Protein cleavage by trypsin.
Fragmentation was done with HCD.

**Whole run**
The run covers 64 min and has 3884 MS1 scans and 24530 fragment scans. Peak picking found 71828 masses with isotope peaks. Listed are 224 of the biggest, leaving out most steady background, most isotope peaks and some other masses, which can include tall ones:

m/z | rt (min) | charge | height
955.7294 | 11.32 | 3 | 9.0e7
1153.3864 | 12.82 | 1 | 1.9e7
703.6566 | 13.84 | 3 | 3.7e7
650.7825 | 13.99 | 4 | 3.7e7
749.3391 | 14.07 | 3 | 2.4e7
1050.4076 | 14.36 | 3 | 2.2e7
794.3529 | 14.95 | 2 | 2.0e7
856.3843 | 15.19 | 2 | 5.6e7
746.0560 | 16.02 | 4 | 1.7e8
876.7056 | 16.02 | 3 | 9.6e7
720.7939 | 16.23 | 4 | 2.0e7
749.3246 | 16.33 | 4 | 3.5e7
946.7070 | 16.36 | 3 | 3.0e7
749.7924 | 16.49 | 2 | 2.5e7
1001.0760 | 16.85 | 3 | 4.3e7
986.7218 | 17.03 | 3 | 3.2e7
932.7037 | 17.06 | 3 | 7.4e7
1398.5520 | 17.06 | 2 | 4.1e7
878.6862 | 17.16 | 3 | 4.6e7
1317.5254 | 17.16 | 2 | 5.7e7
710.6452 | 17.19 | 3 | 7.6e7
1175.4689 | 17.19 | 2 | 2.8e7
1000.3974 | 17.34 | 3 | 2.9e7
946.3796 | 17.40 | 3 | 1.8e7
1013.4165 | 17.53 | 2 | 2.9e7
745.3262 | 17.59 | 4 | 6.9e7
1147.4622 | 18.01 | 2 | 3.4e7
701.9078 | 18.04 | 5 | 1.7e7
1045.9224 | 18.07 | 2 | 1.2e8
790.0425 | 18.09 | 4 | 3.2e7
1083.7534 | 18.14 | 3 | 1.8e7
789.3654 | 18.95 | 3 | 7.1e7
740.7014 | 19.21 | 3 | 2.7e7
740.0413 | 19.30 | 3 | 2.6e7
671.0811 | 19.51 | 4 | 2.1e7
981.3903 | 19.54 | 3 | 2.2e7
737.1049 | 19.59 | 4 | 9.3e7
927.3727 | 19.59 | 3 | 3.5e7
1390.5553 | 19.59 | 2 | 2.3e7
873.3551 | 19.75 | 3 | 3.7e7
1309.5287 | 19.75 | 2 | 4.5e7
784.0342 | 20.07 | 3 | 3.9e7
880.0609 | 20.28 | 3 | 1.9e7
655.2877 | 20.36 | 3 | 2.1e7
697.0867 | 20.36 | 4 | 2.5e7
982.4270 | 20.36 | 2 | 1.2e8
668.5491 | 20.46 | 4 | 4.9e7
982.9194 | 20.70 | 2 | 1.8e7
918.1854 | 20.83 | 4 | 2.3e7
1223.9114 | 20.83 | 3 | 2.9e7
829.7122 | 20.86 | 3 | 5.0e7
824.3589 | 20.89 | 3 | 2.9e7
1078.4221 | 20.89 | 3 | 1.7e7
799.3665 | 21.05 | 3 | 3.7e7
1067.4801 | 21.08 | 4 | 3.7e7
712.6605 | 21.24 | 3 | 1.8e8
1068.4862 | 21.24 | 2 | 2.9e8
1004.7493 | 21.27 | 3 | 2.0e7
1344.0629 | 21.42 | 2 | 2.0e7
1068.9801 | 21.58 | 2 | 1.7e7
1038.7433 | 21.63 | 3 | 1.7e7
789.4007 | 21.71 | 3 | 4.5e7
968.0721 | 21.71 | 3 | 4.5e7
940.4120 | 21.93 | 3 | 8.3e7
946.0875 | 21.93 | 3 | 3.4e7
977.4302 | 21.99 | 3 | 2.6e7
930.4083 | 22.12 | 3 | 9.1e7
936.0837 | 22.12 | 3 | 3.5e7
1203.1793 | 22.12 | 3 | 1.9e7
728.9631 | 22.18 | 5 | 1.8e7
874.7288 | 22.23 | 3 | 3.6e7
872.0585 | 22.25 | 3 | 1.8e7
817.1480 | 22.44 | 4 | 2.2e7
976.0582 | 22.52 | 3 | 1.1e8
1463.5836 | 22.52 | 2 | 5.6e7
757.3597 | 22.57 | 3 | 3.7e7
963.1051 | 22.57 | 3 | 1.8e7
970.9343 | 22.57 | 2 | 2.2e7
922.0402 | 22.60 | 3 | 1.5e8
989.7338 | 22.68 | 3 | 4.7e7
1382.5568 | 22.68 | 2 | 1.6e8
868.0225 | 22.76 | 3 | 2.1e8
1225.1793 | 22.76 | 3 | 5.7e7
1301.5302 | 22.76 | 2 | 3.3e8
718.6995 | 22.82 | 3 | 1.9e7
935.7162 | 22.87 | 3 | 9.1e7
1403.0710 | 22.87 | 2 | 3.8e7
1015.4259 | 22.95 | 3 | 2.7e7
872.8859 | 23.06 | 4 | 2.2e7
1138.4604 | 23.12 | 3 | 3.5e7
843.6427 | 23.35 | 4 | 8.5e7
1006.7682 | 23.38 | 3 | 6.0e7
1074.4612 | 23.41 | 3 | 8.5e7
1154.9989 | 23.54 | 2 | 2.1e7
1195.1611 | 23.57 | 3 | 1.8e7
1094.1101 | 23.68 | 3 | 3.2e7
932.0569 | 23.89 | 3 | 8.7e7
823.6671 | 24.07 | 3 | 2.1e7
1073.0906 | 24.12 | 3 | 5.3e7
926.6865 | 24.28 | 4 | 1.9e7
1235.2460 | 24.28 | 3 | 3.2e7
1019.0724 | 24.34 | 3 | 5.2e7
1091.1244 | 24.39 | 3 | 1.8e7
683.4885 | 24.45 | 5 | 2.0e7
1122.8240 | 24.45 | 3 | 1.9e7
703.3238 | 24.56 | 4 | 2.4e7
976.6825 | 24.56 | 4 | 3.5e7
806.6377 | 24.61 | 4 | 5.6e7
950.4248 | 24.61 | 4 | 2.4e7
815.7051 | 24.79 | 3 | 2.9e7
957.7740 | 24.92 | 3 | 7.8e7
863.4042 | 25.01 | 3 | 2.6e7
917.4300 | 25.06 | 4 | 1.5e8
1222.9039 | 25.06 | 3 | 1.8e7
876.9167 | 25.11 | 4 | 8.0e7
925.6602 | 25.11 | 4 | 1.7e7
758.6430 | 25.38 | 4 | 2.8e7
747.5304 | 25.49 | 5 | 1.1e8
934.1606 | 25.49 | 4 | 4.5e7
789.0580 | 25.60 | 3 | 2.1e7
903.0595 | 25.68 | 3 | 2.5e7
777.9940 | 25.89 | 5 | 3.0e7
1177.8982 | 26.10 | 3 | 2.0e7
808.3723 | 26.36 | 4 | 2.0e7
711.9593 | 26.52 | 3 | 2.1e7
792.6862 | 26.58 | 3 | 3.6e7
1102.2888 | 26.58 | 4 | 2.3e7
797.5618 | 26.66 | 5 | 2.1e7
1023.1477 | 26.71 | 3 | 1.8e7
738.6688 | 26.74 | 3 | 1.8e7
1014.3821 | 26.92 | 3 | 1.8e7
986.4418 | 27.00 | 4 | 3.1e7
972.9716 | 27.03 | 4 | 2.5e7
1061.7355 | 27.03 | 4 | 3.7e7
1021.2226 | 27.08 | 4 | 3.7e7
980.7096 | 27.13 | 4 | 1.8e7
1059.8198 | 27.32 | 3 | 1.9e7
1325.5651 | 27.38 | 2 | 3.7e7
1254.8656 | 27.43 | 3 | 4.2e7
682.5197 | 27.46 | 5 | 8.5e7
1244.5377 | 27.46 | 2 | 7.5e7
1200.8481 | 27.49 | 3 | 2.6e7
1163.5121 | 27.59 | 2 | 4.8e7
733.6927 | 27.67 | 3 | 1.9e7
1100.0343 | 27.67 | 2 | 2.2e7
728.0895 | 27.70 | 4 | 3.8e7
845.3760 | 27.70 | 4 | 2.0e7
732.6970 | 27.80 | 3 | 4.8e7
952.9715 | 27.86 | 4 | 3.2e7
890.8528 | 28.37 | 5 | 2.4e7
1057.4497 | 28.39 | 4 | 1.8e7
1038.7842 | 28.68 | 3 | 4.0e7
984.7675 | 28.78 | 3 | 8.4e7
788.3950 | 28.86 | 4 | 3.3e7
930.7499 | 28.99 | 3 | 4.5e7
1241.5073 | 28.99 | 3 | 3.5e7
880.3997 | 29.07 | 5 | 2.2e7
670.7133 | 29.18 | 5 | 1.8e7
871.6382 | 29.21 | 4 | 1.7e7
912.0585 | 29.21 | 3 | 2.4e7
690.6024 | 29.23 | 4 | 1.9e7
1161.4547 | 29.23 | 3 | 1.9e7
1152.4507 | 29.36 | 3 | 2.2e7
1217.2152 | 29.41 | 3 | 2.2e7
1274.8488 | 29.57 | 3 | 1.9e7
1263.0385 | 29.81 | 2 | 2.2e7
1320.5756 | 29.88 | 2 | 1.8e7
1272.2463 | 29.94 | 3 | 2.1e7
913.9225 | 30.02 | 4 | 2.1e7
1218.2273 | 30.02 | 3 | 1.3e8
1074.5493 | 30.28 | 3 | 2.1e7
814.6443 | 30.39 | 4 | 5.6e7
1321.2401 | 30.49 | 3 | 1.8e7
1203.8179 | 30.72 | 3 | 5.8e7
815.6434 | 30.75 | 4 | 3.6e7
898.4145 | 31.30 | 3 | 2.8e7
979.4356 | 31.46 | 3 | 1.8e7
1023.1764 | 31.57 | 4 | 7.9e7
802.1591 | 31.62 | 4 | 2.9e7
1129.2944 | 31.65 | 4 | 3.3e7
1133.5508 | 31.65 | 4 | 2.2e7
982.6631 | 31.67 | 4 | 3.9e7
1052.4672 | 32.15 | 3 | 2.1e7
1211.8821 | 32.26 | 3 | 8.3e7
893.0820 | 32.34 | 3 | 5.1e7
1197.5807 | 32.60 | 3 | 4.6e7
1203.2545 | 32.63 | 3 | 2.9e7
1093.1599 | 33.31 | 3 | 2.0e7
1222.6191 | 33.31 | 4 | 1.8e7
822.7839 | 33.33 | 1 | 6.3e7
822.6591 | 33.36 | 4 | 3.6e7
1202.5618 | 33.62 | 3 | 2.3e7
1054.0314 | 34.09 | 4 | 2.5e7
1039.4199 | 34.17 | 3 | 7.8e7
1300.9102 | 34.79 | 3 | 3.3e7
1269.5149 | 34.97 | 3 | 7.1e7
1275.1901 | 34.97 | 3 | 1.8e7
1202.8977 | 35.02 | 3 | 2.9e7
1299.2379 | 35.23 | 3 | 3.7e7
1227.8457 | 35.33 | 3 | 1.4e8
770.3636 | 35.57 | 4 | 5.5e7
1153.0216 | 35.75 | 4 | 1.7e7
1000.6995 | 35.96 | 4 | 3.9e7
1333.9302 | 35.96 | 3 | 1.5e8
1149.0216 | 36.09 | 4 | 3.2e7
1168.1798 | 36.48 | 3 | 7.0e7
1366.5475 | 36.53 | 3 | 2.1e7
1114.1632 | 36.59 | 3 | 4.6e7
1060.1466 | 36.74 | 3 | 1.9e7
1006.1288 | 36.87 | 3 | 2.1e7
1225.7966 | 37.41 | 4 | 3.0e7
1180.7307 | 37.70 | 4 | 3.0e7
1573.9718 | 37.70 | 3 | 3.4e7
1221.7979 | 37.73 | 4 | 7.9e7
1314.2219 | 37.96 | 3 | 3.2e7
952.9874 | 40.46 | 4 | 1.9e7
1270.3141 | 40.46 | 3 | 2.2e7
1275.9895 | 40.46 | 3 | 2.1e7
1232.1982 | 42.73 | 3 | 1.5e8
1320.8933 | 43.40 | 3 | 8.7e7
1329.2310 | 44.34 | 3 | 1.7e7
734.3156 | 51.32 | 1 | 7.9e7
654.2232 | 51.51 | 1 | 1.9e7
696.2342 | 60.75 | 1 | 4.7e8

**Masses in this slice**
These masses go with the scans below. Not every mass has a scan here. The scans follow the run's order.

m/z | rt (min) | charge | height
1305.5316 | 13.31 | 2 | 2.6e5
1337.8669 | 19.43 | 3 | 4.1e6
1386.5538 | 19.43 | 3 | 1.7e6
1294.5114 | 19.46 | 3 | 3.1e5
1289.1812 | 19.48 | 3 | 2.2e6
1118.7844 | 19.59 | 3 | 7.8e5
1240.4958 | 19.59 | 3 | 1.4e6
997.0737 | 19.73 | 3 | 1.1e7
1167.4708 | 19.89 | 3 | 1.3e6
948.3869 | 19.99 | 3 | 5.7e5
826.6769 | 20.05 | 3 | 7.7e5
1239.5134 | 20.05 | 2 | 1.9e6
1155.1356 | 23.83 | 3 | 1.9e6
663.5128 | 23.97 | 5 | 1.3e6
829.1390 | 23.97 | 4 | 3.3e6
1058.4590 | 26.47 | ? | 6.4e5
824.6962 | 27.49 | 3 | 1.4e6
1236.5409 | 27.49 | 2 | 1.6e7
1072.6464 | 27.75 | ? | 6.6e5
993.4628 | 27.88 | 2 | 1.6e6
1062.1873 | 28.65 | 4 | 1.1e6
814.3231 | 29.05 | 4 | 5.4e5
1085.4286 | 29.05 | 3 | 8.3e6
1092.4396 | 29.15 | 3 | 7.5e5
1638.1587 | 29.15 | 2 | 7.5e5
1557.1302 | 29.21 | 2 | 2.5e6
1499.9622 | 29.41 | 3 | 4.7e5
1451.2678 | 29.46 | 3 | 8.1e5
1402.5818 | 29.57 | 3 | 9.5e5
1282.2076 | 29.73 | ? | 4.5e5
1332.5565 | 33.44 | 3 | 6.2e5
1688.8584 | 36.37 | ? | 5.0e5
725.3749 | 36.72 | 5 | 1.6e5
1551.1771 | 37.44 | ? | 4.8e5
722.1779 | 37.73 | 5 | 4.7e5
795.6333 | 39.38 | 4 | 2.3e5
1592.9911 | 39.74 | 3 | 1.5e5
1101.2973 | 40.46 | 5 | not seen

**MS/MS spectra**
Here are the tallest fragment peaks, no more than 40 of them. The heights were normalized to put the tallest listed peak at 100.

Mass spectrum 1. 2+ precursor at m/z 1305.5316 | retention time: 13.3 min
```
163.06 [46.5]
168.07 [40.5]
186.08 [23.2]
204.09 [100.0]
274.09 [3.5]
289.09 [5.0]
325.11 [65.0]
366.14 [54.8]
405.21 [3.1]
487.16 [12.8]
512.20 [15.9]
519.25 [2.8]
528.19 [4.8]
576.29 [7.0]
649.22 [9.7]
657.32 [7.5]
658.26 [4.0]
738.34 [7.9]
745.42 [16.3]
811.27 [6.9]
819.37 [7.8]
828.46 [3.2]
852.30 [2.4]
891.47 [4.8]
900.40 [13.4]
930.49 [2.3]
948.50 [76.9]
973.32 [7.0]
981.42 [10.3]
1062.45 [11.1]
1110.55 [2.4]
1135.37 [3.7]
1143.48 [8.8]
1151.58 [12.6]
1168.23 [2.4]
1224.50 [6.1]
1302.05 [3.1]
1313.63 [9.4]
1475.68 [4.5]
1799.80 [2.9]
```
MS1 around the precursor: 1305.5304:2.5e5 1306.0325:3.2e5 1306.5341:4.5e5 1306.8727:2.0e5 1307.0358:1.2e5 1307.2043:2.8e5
Assignments:
- 405.21: y4
- 519.25: y5 +N
- 168.07: HexNAc-2H2O oxonium
- 186.08: HexNAc-H2O oxonium
- 204.09: HexNAc oxonium
- 366.14: HexHexNAc oxonium
- 528.19: Hex2HexNAc oxonium
- 576.29: Y2++
- 657.32: Y3++
- 738.34: Y4++
- 745.42: Y0
- 819.37: Y5++
- 948.50: Y1
- 1151.58: Y2
- 1313.63: Y3
- 1475.68: Y4
Best candidate: ILNGSNK plus an N-glycan near 1865 Da; its composition is open
Estimated probability: 0.90

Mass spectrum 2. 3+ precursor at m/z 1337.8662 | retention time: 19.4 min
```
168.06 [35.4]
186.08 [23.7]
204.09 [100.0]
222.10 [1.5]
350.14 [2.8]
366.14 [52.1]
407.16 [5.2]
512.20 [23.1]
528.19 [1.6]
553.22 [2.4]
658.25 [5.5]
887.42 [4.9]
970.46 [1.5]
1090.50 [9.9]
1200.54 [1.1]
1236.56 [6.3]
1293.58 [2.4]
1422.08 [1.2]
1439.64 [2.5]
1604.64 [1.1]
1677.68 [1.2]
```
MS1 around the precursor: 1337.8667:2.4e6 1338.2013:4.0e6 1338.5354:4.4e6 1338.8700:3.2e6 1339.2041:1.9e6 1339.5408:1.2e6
Assignments: no assignments
Best candidate: no peptide assigned

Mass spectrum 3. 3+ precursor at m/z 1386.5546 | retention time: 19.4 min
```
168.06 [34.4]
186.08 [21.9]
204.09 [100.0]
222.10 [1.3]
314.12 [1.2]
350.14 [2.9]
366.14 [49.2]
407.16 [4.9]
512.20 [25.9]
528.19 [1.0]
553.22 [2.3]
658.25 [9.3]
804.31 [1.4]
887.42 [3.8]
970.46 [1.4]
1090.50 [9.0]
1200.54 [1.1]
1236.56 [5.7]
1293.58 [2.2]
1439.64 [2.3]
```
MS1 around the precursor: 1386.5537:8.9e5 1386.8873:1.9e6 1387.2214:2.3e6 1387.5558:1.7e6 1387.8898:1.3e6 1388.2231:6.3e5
Assignments: no assignments
Best candidate: unassigned

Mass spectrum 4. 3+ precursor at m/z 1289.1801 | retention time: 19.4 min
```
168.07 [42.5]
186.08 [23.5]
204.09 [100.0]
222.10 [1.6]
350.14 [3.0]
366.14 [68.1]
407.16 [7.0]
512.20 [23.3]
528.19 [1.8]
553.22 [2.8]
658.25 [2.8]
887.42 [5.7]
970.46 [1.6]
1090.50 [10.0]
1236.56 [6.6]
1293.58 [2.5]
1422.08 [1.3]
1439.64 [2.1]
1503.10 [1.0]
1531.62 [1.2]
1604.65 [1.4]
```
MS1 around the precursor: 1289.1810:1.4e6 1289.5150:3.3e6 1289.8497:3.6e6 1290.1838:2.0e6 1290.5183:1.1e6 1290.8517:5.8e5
Assignments: no assignments
Best candidate: unidentified

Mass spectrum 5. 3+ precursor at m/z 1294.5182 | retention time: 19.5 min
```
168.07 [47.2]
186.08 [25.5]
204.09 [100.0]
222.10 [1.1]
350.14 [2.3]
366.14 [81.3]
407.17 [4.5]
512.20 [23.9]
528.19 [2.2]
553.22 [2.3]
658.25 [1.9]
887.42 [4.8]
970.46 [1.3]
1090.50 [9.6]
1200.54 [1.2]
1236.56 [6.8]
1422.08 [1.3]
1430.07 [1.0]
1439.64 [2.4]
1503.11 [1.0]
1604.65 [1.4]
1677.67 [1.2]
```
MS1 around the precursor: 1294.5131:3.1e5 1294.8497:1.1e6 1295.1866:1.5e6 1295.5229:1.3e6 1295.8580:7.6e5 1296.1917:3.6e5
Assignments: no assignments
Best candidate: no confident match

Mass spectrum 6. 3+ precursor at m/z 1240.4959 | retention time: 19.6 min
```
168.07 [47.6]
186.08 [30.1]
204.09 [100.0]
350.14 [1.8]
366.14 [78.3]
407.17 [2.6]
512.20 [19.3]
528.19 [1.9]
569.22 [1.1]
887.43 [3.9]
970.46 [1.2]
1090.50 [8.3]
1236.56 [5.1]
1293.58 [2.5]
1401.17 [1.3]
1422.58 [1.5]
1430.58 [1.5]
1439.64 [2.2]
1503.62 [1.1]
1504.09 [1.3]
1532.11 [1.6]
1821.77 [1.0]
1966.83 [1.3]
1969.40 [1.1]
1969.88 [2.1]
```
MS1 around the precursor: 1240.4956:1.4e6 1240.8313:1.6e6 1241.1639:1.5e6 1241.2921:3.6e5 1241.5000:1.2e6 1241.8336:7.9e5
Assignments: no assignments
Best candidate: unassigned

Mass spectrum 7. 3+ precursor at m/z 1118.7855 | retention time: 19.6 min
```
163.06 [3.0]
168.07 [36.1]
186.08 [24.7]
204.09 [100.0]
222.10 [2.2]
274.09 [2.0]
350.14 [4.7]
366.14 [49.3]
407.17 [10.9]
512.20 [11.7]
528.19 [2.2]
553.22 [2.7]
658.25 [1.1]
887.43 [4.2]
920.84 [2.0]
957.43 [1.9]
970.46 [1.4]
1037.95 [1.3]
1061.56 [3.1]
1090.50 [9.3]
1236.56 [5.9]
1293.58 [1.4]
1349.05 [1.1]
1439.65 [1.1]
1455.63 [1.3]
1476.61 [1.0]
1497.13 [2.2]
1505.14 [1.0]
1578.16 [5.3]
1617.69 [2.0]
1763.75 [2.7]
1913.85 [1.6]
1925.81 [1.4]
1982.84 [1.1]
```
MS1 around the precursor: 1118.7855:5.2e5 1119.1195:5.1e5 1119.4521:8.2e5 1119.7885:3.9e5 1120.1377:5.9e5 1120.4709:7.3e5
Assignments: no assignments
Best candidate: no confident match

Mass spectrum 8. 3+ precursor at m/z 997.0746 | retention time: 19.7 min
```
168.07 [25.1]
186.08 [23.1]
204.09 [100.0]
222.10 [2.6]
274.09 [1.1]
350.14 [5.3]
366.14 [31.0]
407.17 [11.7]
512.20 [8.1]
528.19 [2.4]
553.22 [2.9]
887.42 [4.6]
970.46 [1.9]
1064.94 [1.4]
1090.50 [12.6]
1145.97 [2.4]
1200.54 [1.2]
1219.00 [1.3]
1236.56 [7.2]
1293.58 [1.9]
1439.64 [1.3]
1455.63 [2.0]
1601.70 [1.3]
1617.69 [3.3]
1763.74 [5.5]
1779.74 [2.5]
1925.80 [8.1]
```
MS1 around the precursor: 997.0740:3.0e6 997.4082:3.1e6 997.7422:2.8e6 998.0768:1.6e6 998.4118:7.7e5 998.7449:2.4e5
Assignments: no assignments
Best candidate: no confident match

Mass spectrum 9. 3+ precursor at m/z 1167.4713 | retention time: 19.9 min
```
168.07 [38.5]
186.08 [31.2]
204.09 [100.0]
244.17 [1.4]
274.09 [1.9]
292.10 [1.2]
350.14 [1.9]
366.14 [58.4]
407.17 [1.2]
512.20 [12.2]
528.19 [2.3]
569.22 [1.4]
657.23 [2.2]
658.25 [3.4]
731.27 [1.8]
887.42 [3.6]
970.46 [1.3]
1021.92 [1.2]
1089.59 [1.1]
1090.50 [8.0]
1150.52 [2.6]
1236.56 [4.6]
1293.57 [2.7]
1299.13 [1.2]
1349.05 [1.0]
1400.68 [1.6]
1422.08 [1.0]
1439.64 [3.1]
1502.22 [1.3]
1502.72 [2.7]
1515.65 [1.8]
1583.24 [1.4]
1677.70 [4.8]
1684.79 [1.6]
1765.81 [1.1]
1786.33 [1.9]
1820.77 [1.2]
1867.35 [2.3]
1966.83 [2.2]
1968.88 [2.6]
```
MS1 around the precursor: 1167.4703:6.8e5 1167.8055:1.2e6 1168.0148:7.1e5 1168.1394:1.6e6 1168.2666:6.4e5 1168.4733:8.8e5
Assignments: no assignments
Best candidate: unassigned

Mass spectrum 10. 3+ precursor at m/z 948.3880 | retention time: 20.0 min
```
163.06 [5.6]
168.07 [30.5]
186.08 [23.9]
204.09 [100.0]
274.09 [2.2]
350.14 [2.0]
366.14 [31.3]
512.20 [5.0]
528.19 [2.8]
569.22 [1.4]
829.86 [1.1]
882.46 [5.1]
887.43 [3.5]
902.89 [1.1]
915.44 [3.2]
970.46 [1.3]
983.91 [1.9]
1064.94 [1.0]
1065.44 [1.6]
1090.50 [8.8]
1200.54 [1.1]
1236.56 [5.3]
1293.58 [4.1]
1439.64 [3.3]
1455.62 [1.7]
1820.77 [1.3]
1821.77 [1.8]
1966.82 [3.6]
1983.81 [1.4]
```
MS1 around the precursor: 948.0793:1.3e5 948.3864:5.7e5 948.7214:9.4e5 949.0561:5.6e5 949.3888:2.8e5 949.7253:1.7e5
Assignments: no assignments
Best candidate: no confident match

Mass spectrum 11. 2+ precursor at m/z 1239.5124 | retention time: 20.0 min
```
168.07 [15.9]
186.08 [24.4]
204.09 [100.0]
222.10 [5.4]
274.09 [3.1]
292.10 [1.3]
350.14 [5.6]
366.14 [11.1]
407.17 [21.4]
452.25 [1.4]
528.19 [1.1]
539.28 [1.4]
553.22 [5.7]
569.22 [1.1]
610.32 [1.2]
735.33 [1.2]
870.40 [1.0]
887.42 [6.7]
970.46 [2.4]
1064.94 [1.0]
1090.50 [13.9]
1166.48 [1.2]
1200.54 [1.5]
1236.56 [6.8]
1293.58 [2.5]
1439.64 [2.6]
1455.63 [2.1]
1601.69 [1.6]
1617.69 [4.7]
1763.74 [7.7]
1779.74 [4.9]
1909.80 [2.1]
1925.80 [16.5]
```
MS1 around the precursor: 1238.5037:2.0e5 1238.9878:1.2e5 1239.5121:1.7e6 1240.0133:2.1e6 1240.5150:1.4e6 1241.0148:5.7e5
Assignments:
- 452.25: y4
- 539.28: y5 +S
- 610.32: y6 +A
- 168.07: HexNAc-2H2O oxonium
- 186.08: HexNAc-H2O oxonium
- 204.09: HexNAc oxonium
- 366.14: HexHexNAc oxonium
- 528.19: Hex2HexNAc oxonium
- 887.42: Y0
- 1090.50: Y1
- 1236.56: Y1+Fuc
- 1293.58: Y2
- 1439.64: Y2+Fuc
- 1455.63: Y3
- 1617.69: Y4
- 1779.74: Y5
Best candidate: YNASSFAK plus an N-glycan near 1591 Da; its composition is open
Estimated probability: 0.90

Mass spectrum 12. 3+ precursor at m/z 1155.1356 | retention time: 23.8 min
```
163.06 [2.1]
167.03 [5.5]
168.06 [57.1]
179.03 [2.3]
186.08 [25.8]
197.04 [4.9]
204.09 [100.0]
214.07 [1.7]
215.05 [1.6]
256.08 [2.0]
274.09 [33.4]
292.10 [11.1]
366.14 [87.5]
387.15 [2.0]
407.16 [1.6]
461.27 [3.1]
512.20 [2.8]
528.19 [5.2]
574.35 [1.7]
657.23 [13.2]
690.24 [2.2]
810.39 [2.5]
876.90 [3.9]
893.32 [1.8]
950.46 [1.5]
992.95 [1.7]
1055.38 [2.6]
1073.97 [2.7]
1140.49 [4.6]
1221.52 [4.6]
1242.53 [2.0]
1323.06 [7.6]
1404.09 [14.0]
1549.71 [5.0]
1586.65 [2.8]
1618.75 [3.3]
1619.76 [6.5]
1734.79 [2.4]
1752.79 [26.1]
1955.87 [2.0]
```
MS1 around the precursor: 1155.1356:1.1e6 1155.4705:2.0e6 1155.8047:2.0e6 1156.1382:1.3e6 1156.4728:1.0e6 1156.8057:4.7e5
Assignments:
- 461.27: y4
- 574.35: y5 +I
- 950.46: y8 +C[Carbamidomethyl]TD
- 387.15: b4
- 168.06: HexNAc-2H2O oxonium
- 186.08: HexNAc-H2O oxonium
- 204.09: HexNAc oxonium
- 274.09: NeuAc-H2O oxonium
- 292.10: NeuAc oxonium
- 366.14: HexHexNAc oxonium
- 528.19: Hex2HexNAc oxonium
- 657.23: HexHexNAcNeuAc oxonium
- 876.90: Y1++
- 1140.49: Y4++
- 1221.52: Y5++
- 1549.71: Y0
- 1752.79: Y1
- 1955.87: Y2
Best candidate: EDAAVNC[Carbamidomethyl]TDISVQK with an N-glycan of about 1914 Da, composition not settled
Estimated probability: 0.90

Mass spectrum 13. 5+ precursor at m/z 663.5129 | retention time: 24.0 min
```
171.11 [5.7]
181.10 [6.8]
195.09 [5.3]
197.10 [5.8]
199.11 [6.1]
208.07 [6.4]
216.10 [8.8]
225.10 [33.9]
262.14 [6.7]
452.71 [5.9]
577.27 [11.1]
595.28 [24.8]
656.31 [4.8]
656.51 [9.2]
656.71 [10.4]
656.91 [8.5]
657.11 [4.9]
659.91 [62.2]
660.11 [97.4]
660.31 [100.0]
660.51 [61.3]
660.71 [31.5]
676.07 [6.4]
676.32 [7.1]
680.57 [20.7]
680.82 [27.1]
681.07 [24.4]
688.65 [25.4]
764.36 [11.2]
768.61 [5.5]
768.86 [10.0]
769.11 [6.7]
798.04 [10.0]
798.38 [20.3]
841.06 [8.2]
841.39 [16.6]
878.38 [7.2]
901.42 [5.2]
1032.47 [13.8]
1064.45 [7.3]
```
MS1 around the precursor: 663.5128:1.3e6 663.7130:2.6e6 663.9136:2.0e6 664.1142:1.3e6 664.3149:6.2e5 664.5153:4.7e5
Assignments:
- 262.14: y2 +DK
- 878.38: y7
- 1064.45: y8 +W
- 1032.47: y17++
- 688.65: y17+++
- 764.36: y19+++ +NI
- 798.04: y20+++ +T
- 841.06: y21+++ +E
- 225.10: b2 +SH
- 595.28: b6
- 577.27: b6-H2O
- 452.71: b9-H2O++
- 197.10: a2
- 659.91: precursor-H2O^5
- 660.11: precursor-NH3^5
- 171.11: internal-PT-CO
- 181.10: internal-PT-H2O
- 195.09: internal-GH
- 199.11: internal-PT
- 216.10: internal-TN
- 660.31: precursor-NH3^5 isotope
- 660.51: precursor-NH3^5 2nd isotope
- 660.71: precursor-NH3^5 3rd isotope
- 798.38: y20+++ isotope
- 841.39: y21+++ isotope
Best candidate: SHPTTAPTETNIPQRPTPEGHWETQEEDK
Estimated probability: 0.90

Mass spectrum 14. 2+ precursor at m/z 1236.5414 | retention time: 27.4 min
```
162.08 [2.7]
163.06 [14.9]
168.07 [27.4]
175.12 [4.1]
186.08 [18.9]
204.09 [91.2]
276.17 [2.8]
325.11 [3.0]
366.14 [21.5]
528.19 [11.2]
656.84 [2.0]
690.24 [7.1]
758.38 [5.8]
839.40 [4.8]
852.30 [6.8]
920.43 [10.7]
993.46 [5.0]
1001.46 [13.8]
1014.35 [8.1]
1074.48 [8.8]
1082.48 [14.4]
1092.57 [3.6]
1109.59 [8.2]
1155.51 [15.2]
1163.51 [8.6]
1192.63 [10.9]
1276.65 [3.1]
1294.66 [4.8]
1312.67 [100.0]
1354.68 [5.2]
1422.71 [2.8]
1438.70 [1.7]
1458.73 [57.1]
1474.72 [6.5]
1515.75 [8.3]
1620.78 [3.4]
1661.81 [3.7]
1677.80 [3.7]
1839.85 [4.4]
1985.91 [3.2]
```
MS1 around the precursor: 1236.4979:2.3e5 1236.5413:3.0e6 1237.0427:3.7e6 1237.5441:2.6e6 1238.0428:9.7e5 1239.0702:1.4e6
Assignments:
- 175.12: y1 +R
- 276.17: y2 +T
- 168.07: HexNAc-2H2O oxonium
- 186.08: HexNAc-H2O oxonium
- 204.09: HexNAc oxonium
- 366.14: HexHexNAc oxonium
- 528.19: Hex2HexNAc oxonium
- 656.84: Y1++
- 758.38: Y2++
- 839.40: Y3++
- 920.43: Y4++
- 1001.46: Y5++
- 1109.59: Y0
- 1312.67: Y1
- 1458.73: Y1+Fuc
- 1515.75: Y2
- 1661.81: Y2+Fuc
- 1677.80: Y3
- 1839.85: Y4
Best candidate: GSLSYLN[Glycan:HexNAc2Hex5Fuc1]VTR
Estimated probability: 0.90

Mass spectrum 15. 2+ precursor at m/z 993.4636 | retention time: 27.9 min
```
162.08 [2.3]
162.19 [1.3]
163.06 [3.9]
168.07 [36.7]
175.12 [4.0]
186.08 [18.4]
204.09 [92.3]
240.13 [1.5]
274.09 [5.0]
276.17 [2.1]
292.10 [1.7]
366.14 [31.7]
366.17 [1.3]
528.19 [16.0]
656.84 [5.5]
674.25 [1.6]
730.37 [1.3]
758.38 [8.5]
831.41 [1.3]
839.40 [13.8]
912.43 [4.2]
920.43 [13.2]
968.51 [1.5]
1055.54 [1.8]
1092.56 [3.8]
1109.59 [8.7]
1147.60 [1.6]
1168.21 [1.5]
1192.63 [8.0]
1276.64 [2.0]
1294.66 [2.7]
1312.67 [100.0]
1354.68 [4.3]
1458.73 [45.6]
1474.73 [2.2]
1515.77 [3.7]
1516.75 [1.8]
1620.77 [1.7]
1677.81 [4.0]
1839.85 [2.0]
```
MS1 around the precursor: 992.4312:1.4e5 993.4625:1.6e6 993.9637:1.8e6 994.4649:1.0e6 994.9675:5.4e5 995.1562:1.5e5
Assignments:
- 175.12: y1 +R
- 276.17: y2 +T
- 240.13: b3-H2O
- 168.07: HexNAc-2H2O oxonium
- 186.08: HexNAc-H2O oxonium
- 204.09: HexNAc oxonium
- 366.14: HexHexNAc oxonium
- 528.19: Hex2HexNAc oxonium
- 656.84: Y1++
- 758.38: Y2++
- 831.41: Y2+Fuc++
- 839.40: Y3++
- 920.43: Y4++
- 1109.59: Y0
- 1312.67: Y1
- 1458.73: Y1+Fuc
- 1515.77: Y2
- 1677.81: Y3
- 1839.85: Y4
Best candidate: GSLSYLNVTR with an N-glycan of about 876 Da, composition not settled
Estimated probability: 0.90

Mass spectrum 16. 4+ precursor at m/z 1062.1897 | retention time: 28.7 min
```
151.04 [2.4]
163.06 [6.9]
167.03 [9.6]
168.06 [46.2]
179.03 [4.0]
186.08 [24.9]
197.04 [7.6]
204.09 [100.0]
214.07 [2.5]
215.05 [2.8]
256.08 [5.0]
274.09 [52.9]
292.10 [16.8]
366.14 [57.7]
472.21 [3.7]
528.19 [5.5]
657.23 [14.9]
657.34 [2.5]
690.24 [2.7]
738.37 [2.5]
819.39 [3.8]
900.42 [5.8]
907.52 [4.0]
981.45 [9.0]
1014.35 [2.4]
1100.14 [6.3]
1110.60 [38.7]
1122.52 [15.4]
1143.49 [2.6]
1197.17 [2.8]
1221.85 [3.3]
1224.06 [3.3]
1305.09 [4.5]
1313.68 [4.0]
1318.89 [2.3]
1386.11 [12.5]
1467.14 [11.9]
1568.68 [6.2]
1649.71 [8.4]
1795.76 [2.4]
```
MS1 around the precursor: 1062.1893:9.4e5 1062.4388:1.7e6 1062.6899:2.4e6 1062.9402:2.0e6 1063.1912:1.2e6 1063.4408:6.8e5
Assignments: no assignments
Best candidate: unassigned

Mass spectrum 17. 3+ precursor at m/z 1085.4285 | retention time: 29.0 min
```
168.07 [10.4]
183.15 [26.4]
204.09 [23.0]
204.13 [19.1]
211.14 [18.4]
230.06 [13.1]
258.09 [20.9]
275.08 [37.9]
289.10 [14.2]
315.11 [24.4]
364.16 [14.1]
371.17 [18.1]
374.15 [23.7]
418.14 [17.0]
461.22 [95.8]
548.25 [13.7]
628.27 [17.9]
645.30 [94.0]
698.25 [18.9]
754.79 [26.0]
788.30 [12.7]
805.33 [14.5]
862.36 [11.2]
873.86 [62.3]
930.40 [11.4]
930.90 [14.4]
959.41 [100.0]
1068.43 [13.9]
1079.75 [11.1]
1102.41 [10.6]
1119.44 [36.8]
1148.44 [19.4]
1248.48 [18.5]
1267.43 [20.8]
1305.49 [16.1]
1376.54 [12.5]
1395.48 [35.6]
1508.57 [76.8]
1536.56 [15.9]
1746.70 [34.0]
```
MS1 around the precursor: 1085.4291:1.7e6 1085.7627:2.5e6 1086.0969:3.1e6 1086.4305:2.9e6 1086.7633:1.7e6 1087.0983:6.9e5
Assignments:
- 204.13: y2 +GK
- 364.16: y3 +C[Carbamidomethyl]
- 461.22: y4 +P
- 548.25: y5 +S
- 645.30: y6 +P
- 805.33: y7 +C[Carbamidomethyl]
- 862.36: y8 +G
- 959.41: y9 +P
- 1119.44: y10 +C[Carbamidomethyl]
- 1248.48: y11 +E
- 1376.54: y12 +Q
- 1536.56: y13 +C[Carbamidomethyl]
- 1746.70: y15 +PL
- 873.86: y15++
- 930.40: y16++ +L
- 275.08: b2 +C[Carbamidomethyl]N
- 374.15: b3 +V
- 1267.43: b10
- 1395.48: b11 +Q
- 698.25: b11++
- 1508.57: b12 +L
- 754.79: b12++
- 1068.43: b17++
- 1148.44: b18++ +C[Carbamidomethyl]
- 1305.49: b21++ +PGC[Carbamidomethyl]
- 628.27: y6-NH3
- 788.30: y7-NH3
- 1102.41: y10-NH3
- 1079.75: precursor-NH3+++
- 183.15: internal-LP-CO
- 211.14: internal-LP
- 258.09: internal-C[Carbamidomethyl]P
- 289.10: internal-C[Carbamidomethyl]Q
- 315.11: internal-C[Carbamidomethyl]PG
- 371.17: internal-PLC[Carbamidomethyl]
- 418.14: internal-C[Carbamidomethyl]QE
- 930.90: y16++ isotope
Best candidate: C[Carbamidomethyl]NVC[Carbamidomethyl]EC[Carbamidomethyl]HSGYQLPLC[Carbamidomethyl]QEC[Carbamidomethyl]PGC[Carbamidomethyl]PSPC[Carbamidomethyl]GK
Estimated probability: 0.99

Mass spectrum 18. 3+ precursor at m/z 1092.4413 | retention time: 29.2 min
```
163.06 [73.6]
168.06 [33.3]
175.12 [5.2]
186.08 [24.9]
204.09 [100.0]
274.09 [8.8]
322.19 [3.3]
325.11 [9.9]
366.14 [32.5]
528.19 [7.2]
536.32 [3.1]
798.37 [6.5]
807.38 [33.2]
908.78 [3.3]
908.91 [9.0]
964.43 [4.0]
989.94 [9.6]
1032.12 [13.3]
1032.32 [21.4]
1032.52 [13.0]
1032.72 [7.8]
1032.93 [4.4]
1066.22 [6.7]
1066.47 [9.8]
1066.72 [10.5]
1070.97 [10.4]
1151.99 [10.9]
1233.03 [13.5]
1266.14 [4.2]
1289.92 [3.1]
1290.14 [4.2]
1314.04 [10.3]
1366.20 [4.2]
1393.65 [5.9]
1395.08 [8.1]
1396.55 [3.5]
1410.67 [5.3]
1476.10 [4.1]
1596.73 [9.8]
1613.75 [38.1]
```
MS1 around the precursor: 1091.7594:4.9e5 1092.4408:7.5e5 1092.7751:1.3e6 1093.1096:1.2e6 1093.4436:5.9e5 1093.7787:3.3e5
Assignments:
- 175.12: y1 +R
- 322.19: y2 +F
- 536.32: y4 +TL
- 168.06: HexNAc-2H2O oxonium
- 186.08: HexNAc-H2O oxonium
- 204.09: HexNAc oxonium
- 366.14: HexHexNAc oxonium
- 528.19: Hex2HexNAc oxonium
- 807.38: Y1++
- 908.91: Y2++
- 989.94: Y3++
- 1070.97: Y4++
- 1151.99: Y5++
- 1410.67: Y0
- 1613.75: Y1
Best candidate: QNNGAFNETLFR carrying about 1865 Da of N-glycan of unsettled composition
Estimated probability: 0.90

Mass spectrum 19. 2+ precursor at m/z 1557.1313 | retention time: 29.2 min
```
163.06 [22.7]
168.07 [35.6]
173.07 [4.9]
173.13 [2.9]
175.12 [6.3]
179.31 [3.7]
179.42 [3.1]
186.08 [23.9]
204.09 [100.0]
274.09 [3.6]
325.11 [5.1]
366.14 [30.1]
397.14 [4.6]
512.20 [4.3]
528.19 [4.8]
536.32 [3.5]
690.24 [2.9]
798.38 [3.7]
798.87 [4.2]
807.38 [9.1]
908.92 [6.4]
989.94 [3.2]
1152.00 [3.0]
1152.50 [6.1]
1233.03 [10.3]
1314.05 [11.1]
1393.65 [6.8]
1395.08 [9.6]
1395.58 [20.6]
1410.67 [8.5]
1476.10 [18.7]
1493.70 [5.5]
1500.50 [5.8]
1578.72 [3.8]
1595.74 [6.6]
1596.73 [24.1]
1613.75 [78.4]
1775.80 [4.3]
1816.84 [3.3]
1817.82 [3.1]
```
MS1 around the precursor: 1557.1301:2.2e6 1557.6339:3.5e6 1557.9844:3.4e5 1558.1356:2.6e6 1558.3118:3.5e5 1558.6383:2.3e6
Assignments: no assignments
Best candidate: not identified

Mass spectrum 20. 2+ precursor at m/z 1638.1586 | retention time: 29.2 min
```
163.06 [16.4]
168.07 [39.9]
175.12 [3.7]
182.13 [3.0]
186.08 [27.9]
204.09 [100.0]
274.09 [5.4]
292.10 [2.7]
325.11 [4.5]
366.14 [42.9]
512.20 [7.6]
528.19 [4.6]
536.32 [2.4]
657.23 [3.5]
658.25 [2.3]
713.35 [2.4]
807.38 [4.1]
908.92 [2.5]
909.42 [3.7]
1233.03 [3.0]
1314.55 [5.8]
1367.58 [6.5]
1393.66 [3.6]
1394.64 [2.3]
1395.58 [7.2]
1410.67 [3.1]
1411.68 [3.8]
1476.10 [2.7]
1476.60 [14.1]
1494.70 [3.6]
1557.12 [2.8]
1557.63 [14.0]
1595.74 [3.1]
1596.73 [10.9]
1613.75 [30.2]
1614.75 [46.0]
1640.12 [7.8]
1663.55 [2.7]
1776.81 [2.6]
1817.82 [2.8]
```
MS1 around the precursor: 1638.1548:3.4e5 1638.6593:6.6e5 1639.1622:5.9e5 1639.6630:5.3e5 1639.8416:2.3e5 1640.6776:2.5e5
Assignments: no assignments
Best candidate: no confident match

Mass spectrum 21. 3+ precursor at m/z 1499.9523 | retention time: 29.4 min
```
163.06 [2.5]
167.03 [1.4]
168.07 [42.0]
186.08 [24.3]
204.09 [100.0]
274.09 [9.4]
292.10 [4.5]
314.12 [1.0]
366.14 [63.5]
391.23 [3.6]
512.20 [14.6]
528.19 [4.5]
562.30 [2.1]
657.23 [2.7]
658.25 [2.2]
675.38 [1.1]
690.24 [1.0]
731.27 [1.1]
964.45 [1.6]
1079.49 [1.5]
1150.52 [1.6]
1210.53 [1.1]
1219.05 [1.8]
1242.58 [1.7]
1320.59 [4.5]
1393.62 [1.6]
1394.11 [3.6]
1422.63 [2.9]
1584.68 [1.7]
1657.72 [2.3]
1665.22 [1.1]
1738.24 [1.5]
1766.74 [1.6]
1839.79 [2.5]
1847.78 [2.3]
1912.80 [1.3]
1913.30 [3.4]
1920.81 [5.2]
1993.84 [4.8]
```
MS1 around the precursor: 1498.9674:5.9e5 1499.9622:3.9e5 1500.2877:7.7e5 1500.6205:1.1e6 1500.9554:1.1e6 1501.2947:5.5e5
Assignments:
- 391.23: y3 +PFK
- 562.30: y5 +GN
- 675.38: y6 +L
- 964.45: y8 +C[Carbamidomethyl]E
- 1079.49: y9 +D
- 1150.52: y10 +A
- 1422.63: y13 +GSQ
- 168.07: HexNAc-2H2O oxonium
- 186.08: HexNAc-H2O oxonium
- 204.09: HexNAc oxonium
- 274.09: NeuAc-H2O oxonium
- 292.10: NeuAc oxonium
- 366.14: HexHexNAc oxonium
- 512.20: HexHexNAcFuc oxonium
- 528.19: Hex2HexNAc oxonium
- 657.23: HexHexNAcNeuAc oxonium
- 1219.05: Y0++
- 1320.59: Y1++
- 1393.62: Y1+Fuc++
- 1665.22: Y5++
- 1394.11: Y1+Fuc++ isotope
Best candidate: QLSC[Carbamidomethyl]VANQN[Glycan:HexNAc4Hex5Fuc1NeuAc1]GSQADC[Carbamidomethyl]ELGNPFK as its M+1 isotope
Estimated probability: 0.90

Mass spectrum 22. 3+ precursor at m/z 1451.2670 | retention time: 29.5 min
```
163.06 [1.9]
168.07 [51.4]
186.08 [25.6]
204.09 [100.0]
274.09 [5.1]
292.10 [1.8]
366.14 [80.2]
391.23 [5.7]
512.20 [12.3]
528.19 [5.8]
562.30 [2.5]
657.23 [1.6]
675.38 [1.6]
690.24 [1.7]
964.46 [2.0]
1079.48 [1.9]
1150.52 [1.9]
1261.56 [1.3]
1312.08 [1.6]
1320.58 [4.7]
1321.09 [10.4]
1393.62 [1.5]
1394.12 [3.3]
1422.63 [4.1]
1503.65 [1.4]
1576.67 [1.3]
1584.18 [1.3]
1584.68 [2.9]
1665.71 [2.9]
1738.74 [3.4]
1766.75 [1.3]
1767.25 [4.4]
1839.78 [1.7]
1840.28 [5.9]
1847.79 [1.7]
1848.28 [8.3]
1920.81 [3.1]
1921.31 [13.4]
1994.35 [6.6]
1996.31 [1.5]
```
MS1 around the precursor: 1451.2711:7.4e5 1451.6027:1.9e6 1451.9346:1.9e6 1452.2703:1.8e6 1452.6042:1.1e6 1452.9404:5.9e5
Assignments:
- 391.23: y3 +PFK
- 562.30: y5 +GN
- 675.38: y6 +L
- 964.46: y8 +C[Carbamidomethyl]E
- 1079.48: y9 +D
- 1150.52: y10 +A
- 1422.63: y13 +GSQ
- 168.07: HexNAc-2H2O oxonium
- 186.08: HexNAc-H2O oxonium
- 204.09: HexNAc oxonium
- 366.14: HexHexNAc oxonium
- 512.20: HexHexNAcFuc oxonium
- 528.19: Hex2HexNAc oxonium
- 1320.58: Y1++
- 1393.62: Y1+Fuc++
- 1584.18: Y4++
- 1321.09: Y1++ isotope
- 1394.12: Y1+Fuc++ isotope
- 1584.68: Y4++ isotope
Best candidate: QLSC[Carbamidomethyl]VANQNGSQADC[Carbamidomethyl]ELGNPFK carrying about 1915 Da of N-glycan of unsettled composition
Estimated probability: 0.90

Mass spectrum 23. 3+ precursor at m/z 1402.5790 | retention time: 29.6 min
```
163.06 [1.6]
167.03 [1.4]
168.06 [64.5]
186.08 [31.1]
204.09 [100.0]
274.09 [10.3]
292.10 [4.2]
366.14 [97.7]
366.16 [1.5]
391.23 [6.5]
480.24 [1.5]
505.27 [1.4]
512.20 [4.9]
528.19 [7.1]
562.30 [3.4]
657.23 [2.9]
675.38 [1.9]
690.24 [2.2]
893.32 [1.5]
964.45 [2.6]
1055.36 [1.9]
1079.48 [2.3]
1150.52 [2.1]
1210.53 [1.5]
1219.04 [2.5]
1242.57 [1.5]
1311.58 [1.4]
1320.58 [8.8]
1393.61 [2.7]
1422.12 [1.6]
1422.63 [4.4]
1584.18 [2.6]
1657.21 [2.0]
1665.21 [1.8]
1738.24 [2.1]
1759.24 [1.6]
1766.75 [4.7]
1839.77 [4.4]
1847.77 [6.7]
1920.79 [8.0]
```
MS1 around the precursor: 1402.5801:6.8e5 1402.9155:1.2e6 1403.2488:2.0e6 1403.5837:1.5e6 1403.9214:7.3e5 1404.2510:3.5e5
Assignments:
- 391.23: y3 +PFK
- 505.27: y4 +N
- 562.30: y5 +G
- 675.38: y6 +L
- 964.45: y8 +C[Carbamidomethyl]E
- 1079.48: y9 +D
- 1150.52: y10 +A
- 1422.63: y13 +GSQ
- 168.06: HexNAc-2H2O oxonium
- 186.08: HexNAc-H2O oxonium
- 204.09: HexNAc oxonium
- 366.14: HexHexNAc oxonium
- 512.20: HexHexNAcFuc oxonium
- 528.19: Hex2HexNAc oxonium
- 1219.04: Y0++
- 1320.58: Y1++
- 1393.61: Y1+Fuc++
- 1422.12: Y2++
- 1584.18: Y4++
- 1665.21: Y5++
Best candidate: QLSC[Carbamidomethyl]VANQNGSQADC[Carbamidomethyl]ELGNPFK plus an N-glycan near 1769 Da; its composition is open
Estimated probability: 0.90

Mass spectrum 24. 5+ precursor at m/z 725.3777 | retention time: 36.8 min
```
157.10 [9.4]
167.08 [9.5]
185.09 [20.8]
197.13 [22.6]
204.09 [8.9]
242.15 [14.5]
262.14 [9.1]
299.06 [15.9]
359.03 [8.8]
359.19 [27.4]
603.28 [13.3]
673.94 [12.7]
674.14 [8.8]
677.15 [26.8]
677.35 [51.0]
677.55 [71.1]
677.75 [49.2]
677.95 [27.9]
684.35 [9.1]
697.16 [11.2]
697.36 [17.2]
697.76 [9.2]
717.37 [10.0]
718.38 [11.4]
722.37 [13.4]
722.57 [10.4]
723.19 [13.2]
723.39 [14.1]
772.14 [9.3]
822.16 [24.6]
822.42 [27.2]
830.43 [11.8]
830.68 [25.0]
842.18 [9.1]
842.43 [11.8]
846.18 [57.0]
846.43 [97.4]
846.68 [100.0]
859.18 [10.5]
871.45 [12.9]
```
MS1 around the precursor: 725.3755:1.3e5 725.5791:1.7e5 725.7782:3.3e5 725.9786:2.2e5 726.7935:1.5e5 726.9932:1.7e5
Assignments:
- 262.14: y2 +DK
- 359.19: y3 +P
- 603.28: y5 +PM[Oxidation]
- 684.35: y19+++
- 677.15: y31^5
- 242.15: b3 +AAV
- 830.43: b16++
- 871.45: b17-NH3++
- 677.35: y31^5 isotope
- 677.55: y31^5 2nd isotope
- 677.75: y31^5 3rd isotope
Best candidate: AAVPSIKFC[Carbamidomethyl]LDNGAKSVVLMSHLGRPDGVPM[Oxidation]PDK
Estimated probability: 0.55

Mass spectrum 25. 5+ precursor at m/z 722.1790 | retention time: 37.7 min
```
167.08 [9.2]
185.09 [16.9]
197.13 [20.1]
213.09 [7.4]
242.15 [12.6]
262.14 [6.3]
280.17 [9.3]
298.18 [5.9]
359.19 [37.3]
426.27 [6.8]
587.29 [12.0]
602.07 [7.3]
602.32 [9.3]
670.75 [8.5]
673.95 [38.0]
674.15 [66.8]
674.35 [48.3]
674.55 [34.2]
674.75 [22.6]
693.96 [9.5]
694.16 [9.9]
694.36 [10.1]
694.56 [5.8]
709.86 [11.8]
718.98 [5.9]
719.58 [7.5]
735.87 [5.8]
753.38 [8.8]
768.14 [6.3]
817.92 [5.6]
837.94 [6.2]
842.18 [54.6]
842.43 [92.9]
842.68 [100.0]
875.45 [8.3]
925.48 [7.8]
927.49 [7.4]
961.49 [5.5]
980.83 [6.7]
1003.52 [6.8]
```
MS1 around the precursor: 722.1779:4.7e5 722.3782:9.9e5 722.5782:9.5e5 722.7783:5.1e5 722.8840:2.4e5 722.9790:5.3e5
Assignments:
- 262.14: y2 +DK
- 359.19: y3 +P
- 587.29: y5 +PM
- 709.86: y13++
- 753.38: y14++ +S
- 875.45: y16++ +LM
- 980.83: y27+++
- 673.95: y31^5
- 242.15: b3 +AAV
- 674.15: y31^5 isotope
- 674.35: y31^5 2nd isotope
- 674.55: y31^5 3rd isotope
Best candidate: AAVPSIKFC[Carbamidomethyl]LDNGAKSVVLMSHLGRPDGVPMPDK
Estimated probability: 0.60

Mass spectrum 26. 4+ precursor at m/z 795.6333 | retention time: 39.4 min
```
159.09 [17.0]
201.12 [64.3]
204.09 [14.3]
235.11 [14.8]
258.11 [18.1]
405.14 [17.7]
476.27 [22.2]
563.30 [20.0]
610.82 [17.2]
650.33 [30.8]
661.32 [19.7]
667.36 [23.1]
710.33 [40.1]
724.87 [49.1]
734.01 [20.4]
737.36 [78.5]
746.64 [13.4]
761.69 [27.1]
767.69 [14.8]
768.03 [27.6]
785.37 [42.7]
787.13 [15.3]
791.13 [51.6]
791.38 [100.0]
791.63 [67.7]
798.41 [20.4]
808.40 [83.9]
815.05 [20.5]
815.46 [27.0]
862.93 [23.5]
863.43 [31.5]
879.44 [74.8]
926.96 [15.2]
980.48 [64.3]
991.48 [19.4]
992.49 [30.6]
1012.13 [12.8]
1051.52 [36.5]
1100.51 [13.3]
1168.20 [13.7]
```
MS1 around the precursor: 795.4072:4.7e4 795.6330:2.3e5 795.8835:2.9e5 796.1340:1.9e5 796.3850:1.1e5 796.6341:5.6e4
Assignments:
- 476.27: y4
- 563.30: y5 +S
- 650.33: y6 +S
- 737.36: y7 +S
- 808.40: y8 +A
- 879.44: y9 +A
- 980.48: y10 +T
- 1051.52: y11 +A
- 610.82: b10++
- 667.36: b11++ +L
- 724.87: b12++ +D
- 798.41: b13++ +F
- 862.93: b14++ +E
- 926.96: b15++ +Q
- 991.48: b16++ +E
- 661.32: b16+++
- 710.33: b17+++ +M[Oxidation]
- 1100.51: b18++ +A
- 734.01: b18+++
- 767.69: b19+++ +T
- 791.38: b20+++ +A
- 815.05: b21+++ +A
- 201.12: a2
- 791.13: precursor-H2O++++
- 258.11: internal-EQ
- 405.14: internal-QEM[Oxidation]
- 768.03: b19+++ isotope
- 863.43: b14++ isotope
Best candidate: DIKEKLC[Carbamidomethyl]YVALDFEQEM[Oxidation]ATAASSSSLEK
Estimated probability: 0.99

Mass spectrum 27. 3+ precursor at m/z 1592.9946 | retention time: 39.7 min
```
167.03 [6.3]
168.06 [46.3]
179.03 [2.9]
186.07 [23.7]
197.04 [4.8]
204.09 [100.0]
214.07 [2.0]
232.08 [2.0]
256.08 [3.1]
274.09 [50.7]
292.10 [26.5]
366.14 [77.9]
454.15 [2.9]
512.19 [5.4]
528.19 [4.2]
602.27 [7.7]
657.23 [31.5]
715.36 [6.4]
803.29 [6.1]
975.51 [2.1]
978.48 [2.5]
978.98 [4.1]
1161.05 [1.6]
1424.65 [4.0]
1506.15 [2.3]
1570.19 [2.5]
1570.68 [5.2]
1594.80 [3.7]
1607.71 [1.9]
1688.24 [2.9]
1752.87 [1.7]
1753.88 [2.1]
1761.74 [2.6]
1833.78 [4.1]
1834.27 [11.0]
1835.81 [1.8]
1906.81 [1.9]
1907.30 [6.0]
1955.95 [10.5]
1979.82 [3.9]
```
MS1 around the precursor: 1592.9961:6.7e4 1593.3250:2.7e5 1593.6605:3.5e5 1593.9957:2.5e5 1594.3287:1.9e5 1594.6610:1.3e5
Assignments:
- 602.27: y5
- 715.36: y6 +L
- 975.51: y8 +FI
- 168.06: HexNAc-2H2O oxonium
- 186.07: HexNAc-H2O oxonium
- 204.09: HexNAc oxonium
- 274.09: NeuAc-H2O oxonium
- 292.10: NeuAc oxonium
- 366.14: HexHexNAc oxonium
- 512.19: HexHexNAcFuc oxonium
- 528.19: Hex2HexNAc oxonium
- 657.23: HexHexNAcNeuAc oxonium
- 978.48: Y1++
- 1161.05: Y3++
- 1752.87: Y0
- 1955.95: Y1
- 978.98: Y1++ isotope
- 1753.88: Y0 isotope
Best candidate: YTGNASALFILPDQDK, glycosylated (about 3024 Da of glycan, composition uncertain)
Estimated probability: 0.90

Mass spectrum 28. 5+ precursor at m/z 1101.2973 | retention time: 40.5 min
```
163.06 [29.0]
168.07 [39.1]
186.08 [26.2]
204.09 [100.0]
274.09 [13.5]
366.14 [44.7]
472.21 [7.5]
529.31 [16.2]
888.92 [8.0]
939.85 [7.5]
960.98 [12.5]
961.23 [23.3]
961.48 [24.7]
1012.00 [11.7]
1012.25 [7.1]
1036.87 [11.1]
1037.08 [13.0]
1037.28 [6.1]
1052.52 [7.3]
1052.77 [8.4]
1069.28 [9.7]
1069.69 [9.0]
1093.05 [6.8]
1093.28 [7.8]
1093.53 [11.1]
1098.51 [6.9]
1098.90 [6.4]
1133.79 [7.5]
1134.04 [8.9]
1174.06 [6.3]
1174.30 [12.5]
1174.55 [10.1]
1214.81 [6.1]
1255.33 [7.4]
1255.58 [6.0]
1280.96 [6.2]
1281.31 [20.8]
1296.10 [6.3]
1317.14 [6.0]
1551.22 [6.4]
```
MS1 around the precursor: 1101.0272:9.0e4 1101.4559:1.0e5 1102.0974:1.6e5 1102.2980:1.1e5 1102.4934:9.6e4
Assignments: no assignments
Best candidate: unknown

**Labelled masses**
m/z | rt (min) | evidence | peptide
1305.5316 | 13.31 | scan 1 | ILNGSNK carrying about 1865 Da of N-glycan of unsettled composition
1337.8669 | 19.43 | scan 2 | unlabelled
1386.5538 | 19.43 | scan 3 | unlabelled
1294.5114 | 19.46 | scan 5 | unlabelled
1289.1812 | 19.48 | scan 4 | unlabelled
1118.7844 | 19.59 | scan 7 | unlabelled
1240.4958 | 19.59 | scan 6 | unlabelled
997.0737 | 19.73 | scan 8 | unlabelled
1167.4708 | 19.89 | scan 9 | unlabelled
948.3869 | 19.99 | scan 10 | unlabelled
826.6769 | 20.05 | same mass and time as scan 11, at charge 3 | YNASSFAK, glycosylated (about 1591 Da of glycan, composition uncertain)
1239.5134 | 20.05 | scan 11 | YNASSFAK, glycosylated (about 1591 Da of glycan, composition uncertain)
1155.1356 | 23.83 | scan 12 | EDAAVNC[Carbamidomethyl]TDISVQK carrying about 1914 Da of N-glycan of unsettled composition
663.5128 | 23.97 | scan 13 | SHPTTAPTETNIPQRPTPEGHWETQEEDK
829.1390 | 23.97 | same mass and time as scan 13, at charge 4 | SHPTTAPTETNIPQRPTPEGHWETQEEDK
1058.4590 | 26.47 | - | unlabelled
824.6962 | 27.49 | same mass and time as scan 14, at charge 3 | GSLSYLN[Glycan:HexNAc2Hex5Fuc1]VTR
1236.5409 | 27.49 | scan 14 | GSLSYLN[Glycan:HexNAc2Hex5Fuc1]VTR
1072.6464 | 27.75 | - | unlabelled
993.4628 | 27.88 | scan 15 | GSLSYLNVTR plus an N-glycan near 876 Da; its composition is open
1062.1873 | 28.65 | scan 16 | unlabelled
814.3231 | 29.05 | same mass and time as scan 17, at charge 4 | C[Carbamidomethyl]NVC[Carbamidomethyl]EC[Carbamidomethyl]HSGYQLPLC[Carbamidomethyl]QEC[Carbamidomethyl]PGC[Carbamidomethyl]PSPC[Carbamidomethyl]GK
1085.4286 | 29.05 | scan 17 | C[Carbamidomethyl]NVC[Carbamidomethyl]EC[Carbamidomethyl]HSGYQLPLC[Carbamidomethyl]QEC[Carbamidomethyl]PGC[Carbamidomethyl]PSPC[Carbamidomethyl]GK
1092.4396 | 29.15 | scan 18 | QNNGAFNETLFR plus an N-glycan near 1865 Da; its composition is open
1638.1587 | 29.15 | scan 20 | unlabelled
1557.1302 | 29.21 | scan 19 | unlabelled
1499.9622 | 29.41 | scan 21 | QLSC[Carbamidomethyl]VANQN[Glycan:HexNAc4Hex5Fuc1NeuAc1]GSQADC[Carbamidomethyl]ELGNPFK as its M+1 isotope
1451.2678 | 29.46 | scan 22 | QLSC[Carbamidomethyl]VANQNGSQADC[Carbamidomethyl]ELGNPFK carrying about 1915 Da of N-glycan of unsettled composition
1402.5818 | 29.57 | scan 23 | QLSC[Carbamidomethyl]VANQNGSQADC[Carbamidomethyl]ELGNPFK, glycosylated (about 1769 Da of glycan, composition uncertain)
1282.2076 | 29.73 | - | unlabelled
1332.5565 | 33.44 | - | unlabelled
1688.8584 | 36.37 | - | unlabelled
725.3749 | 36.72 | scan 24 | AAVPSIKFC[Carbamidomethyl]LDNGAKSVVLMSHLGRPDGVPM[Oxidation]PDK (uncertain)
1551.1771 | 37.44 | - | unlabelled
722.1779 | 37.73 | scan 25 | AAVPSIKFC[Carbamidomethyl]LDNGAKSVVLMSHLGRPDGVPMPDK (uncertain)
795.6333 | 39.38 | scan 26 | DIKEKLC[Carbamidomethyl]YVALDFEQEM[Oxidation]ATAASSSSLEK
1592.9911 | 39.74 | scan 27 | YTGNASALFILPDQDK with an N-glycan of about 3024 Da, composition not settled
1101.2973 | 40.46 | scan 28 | unlabelled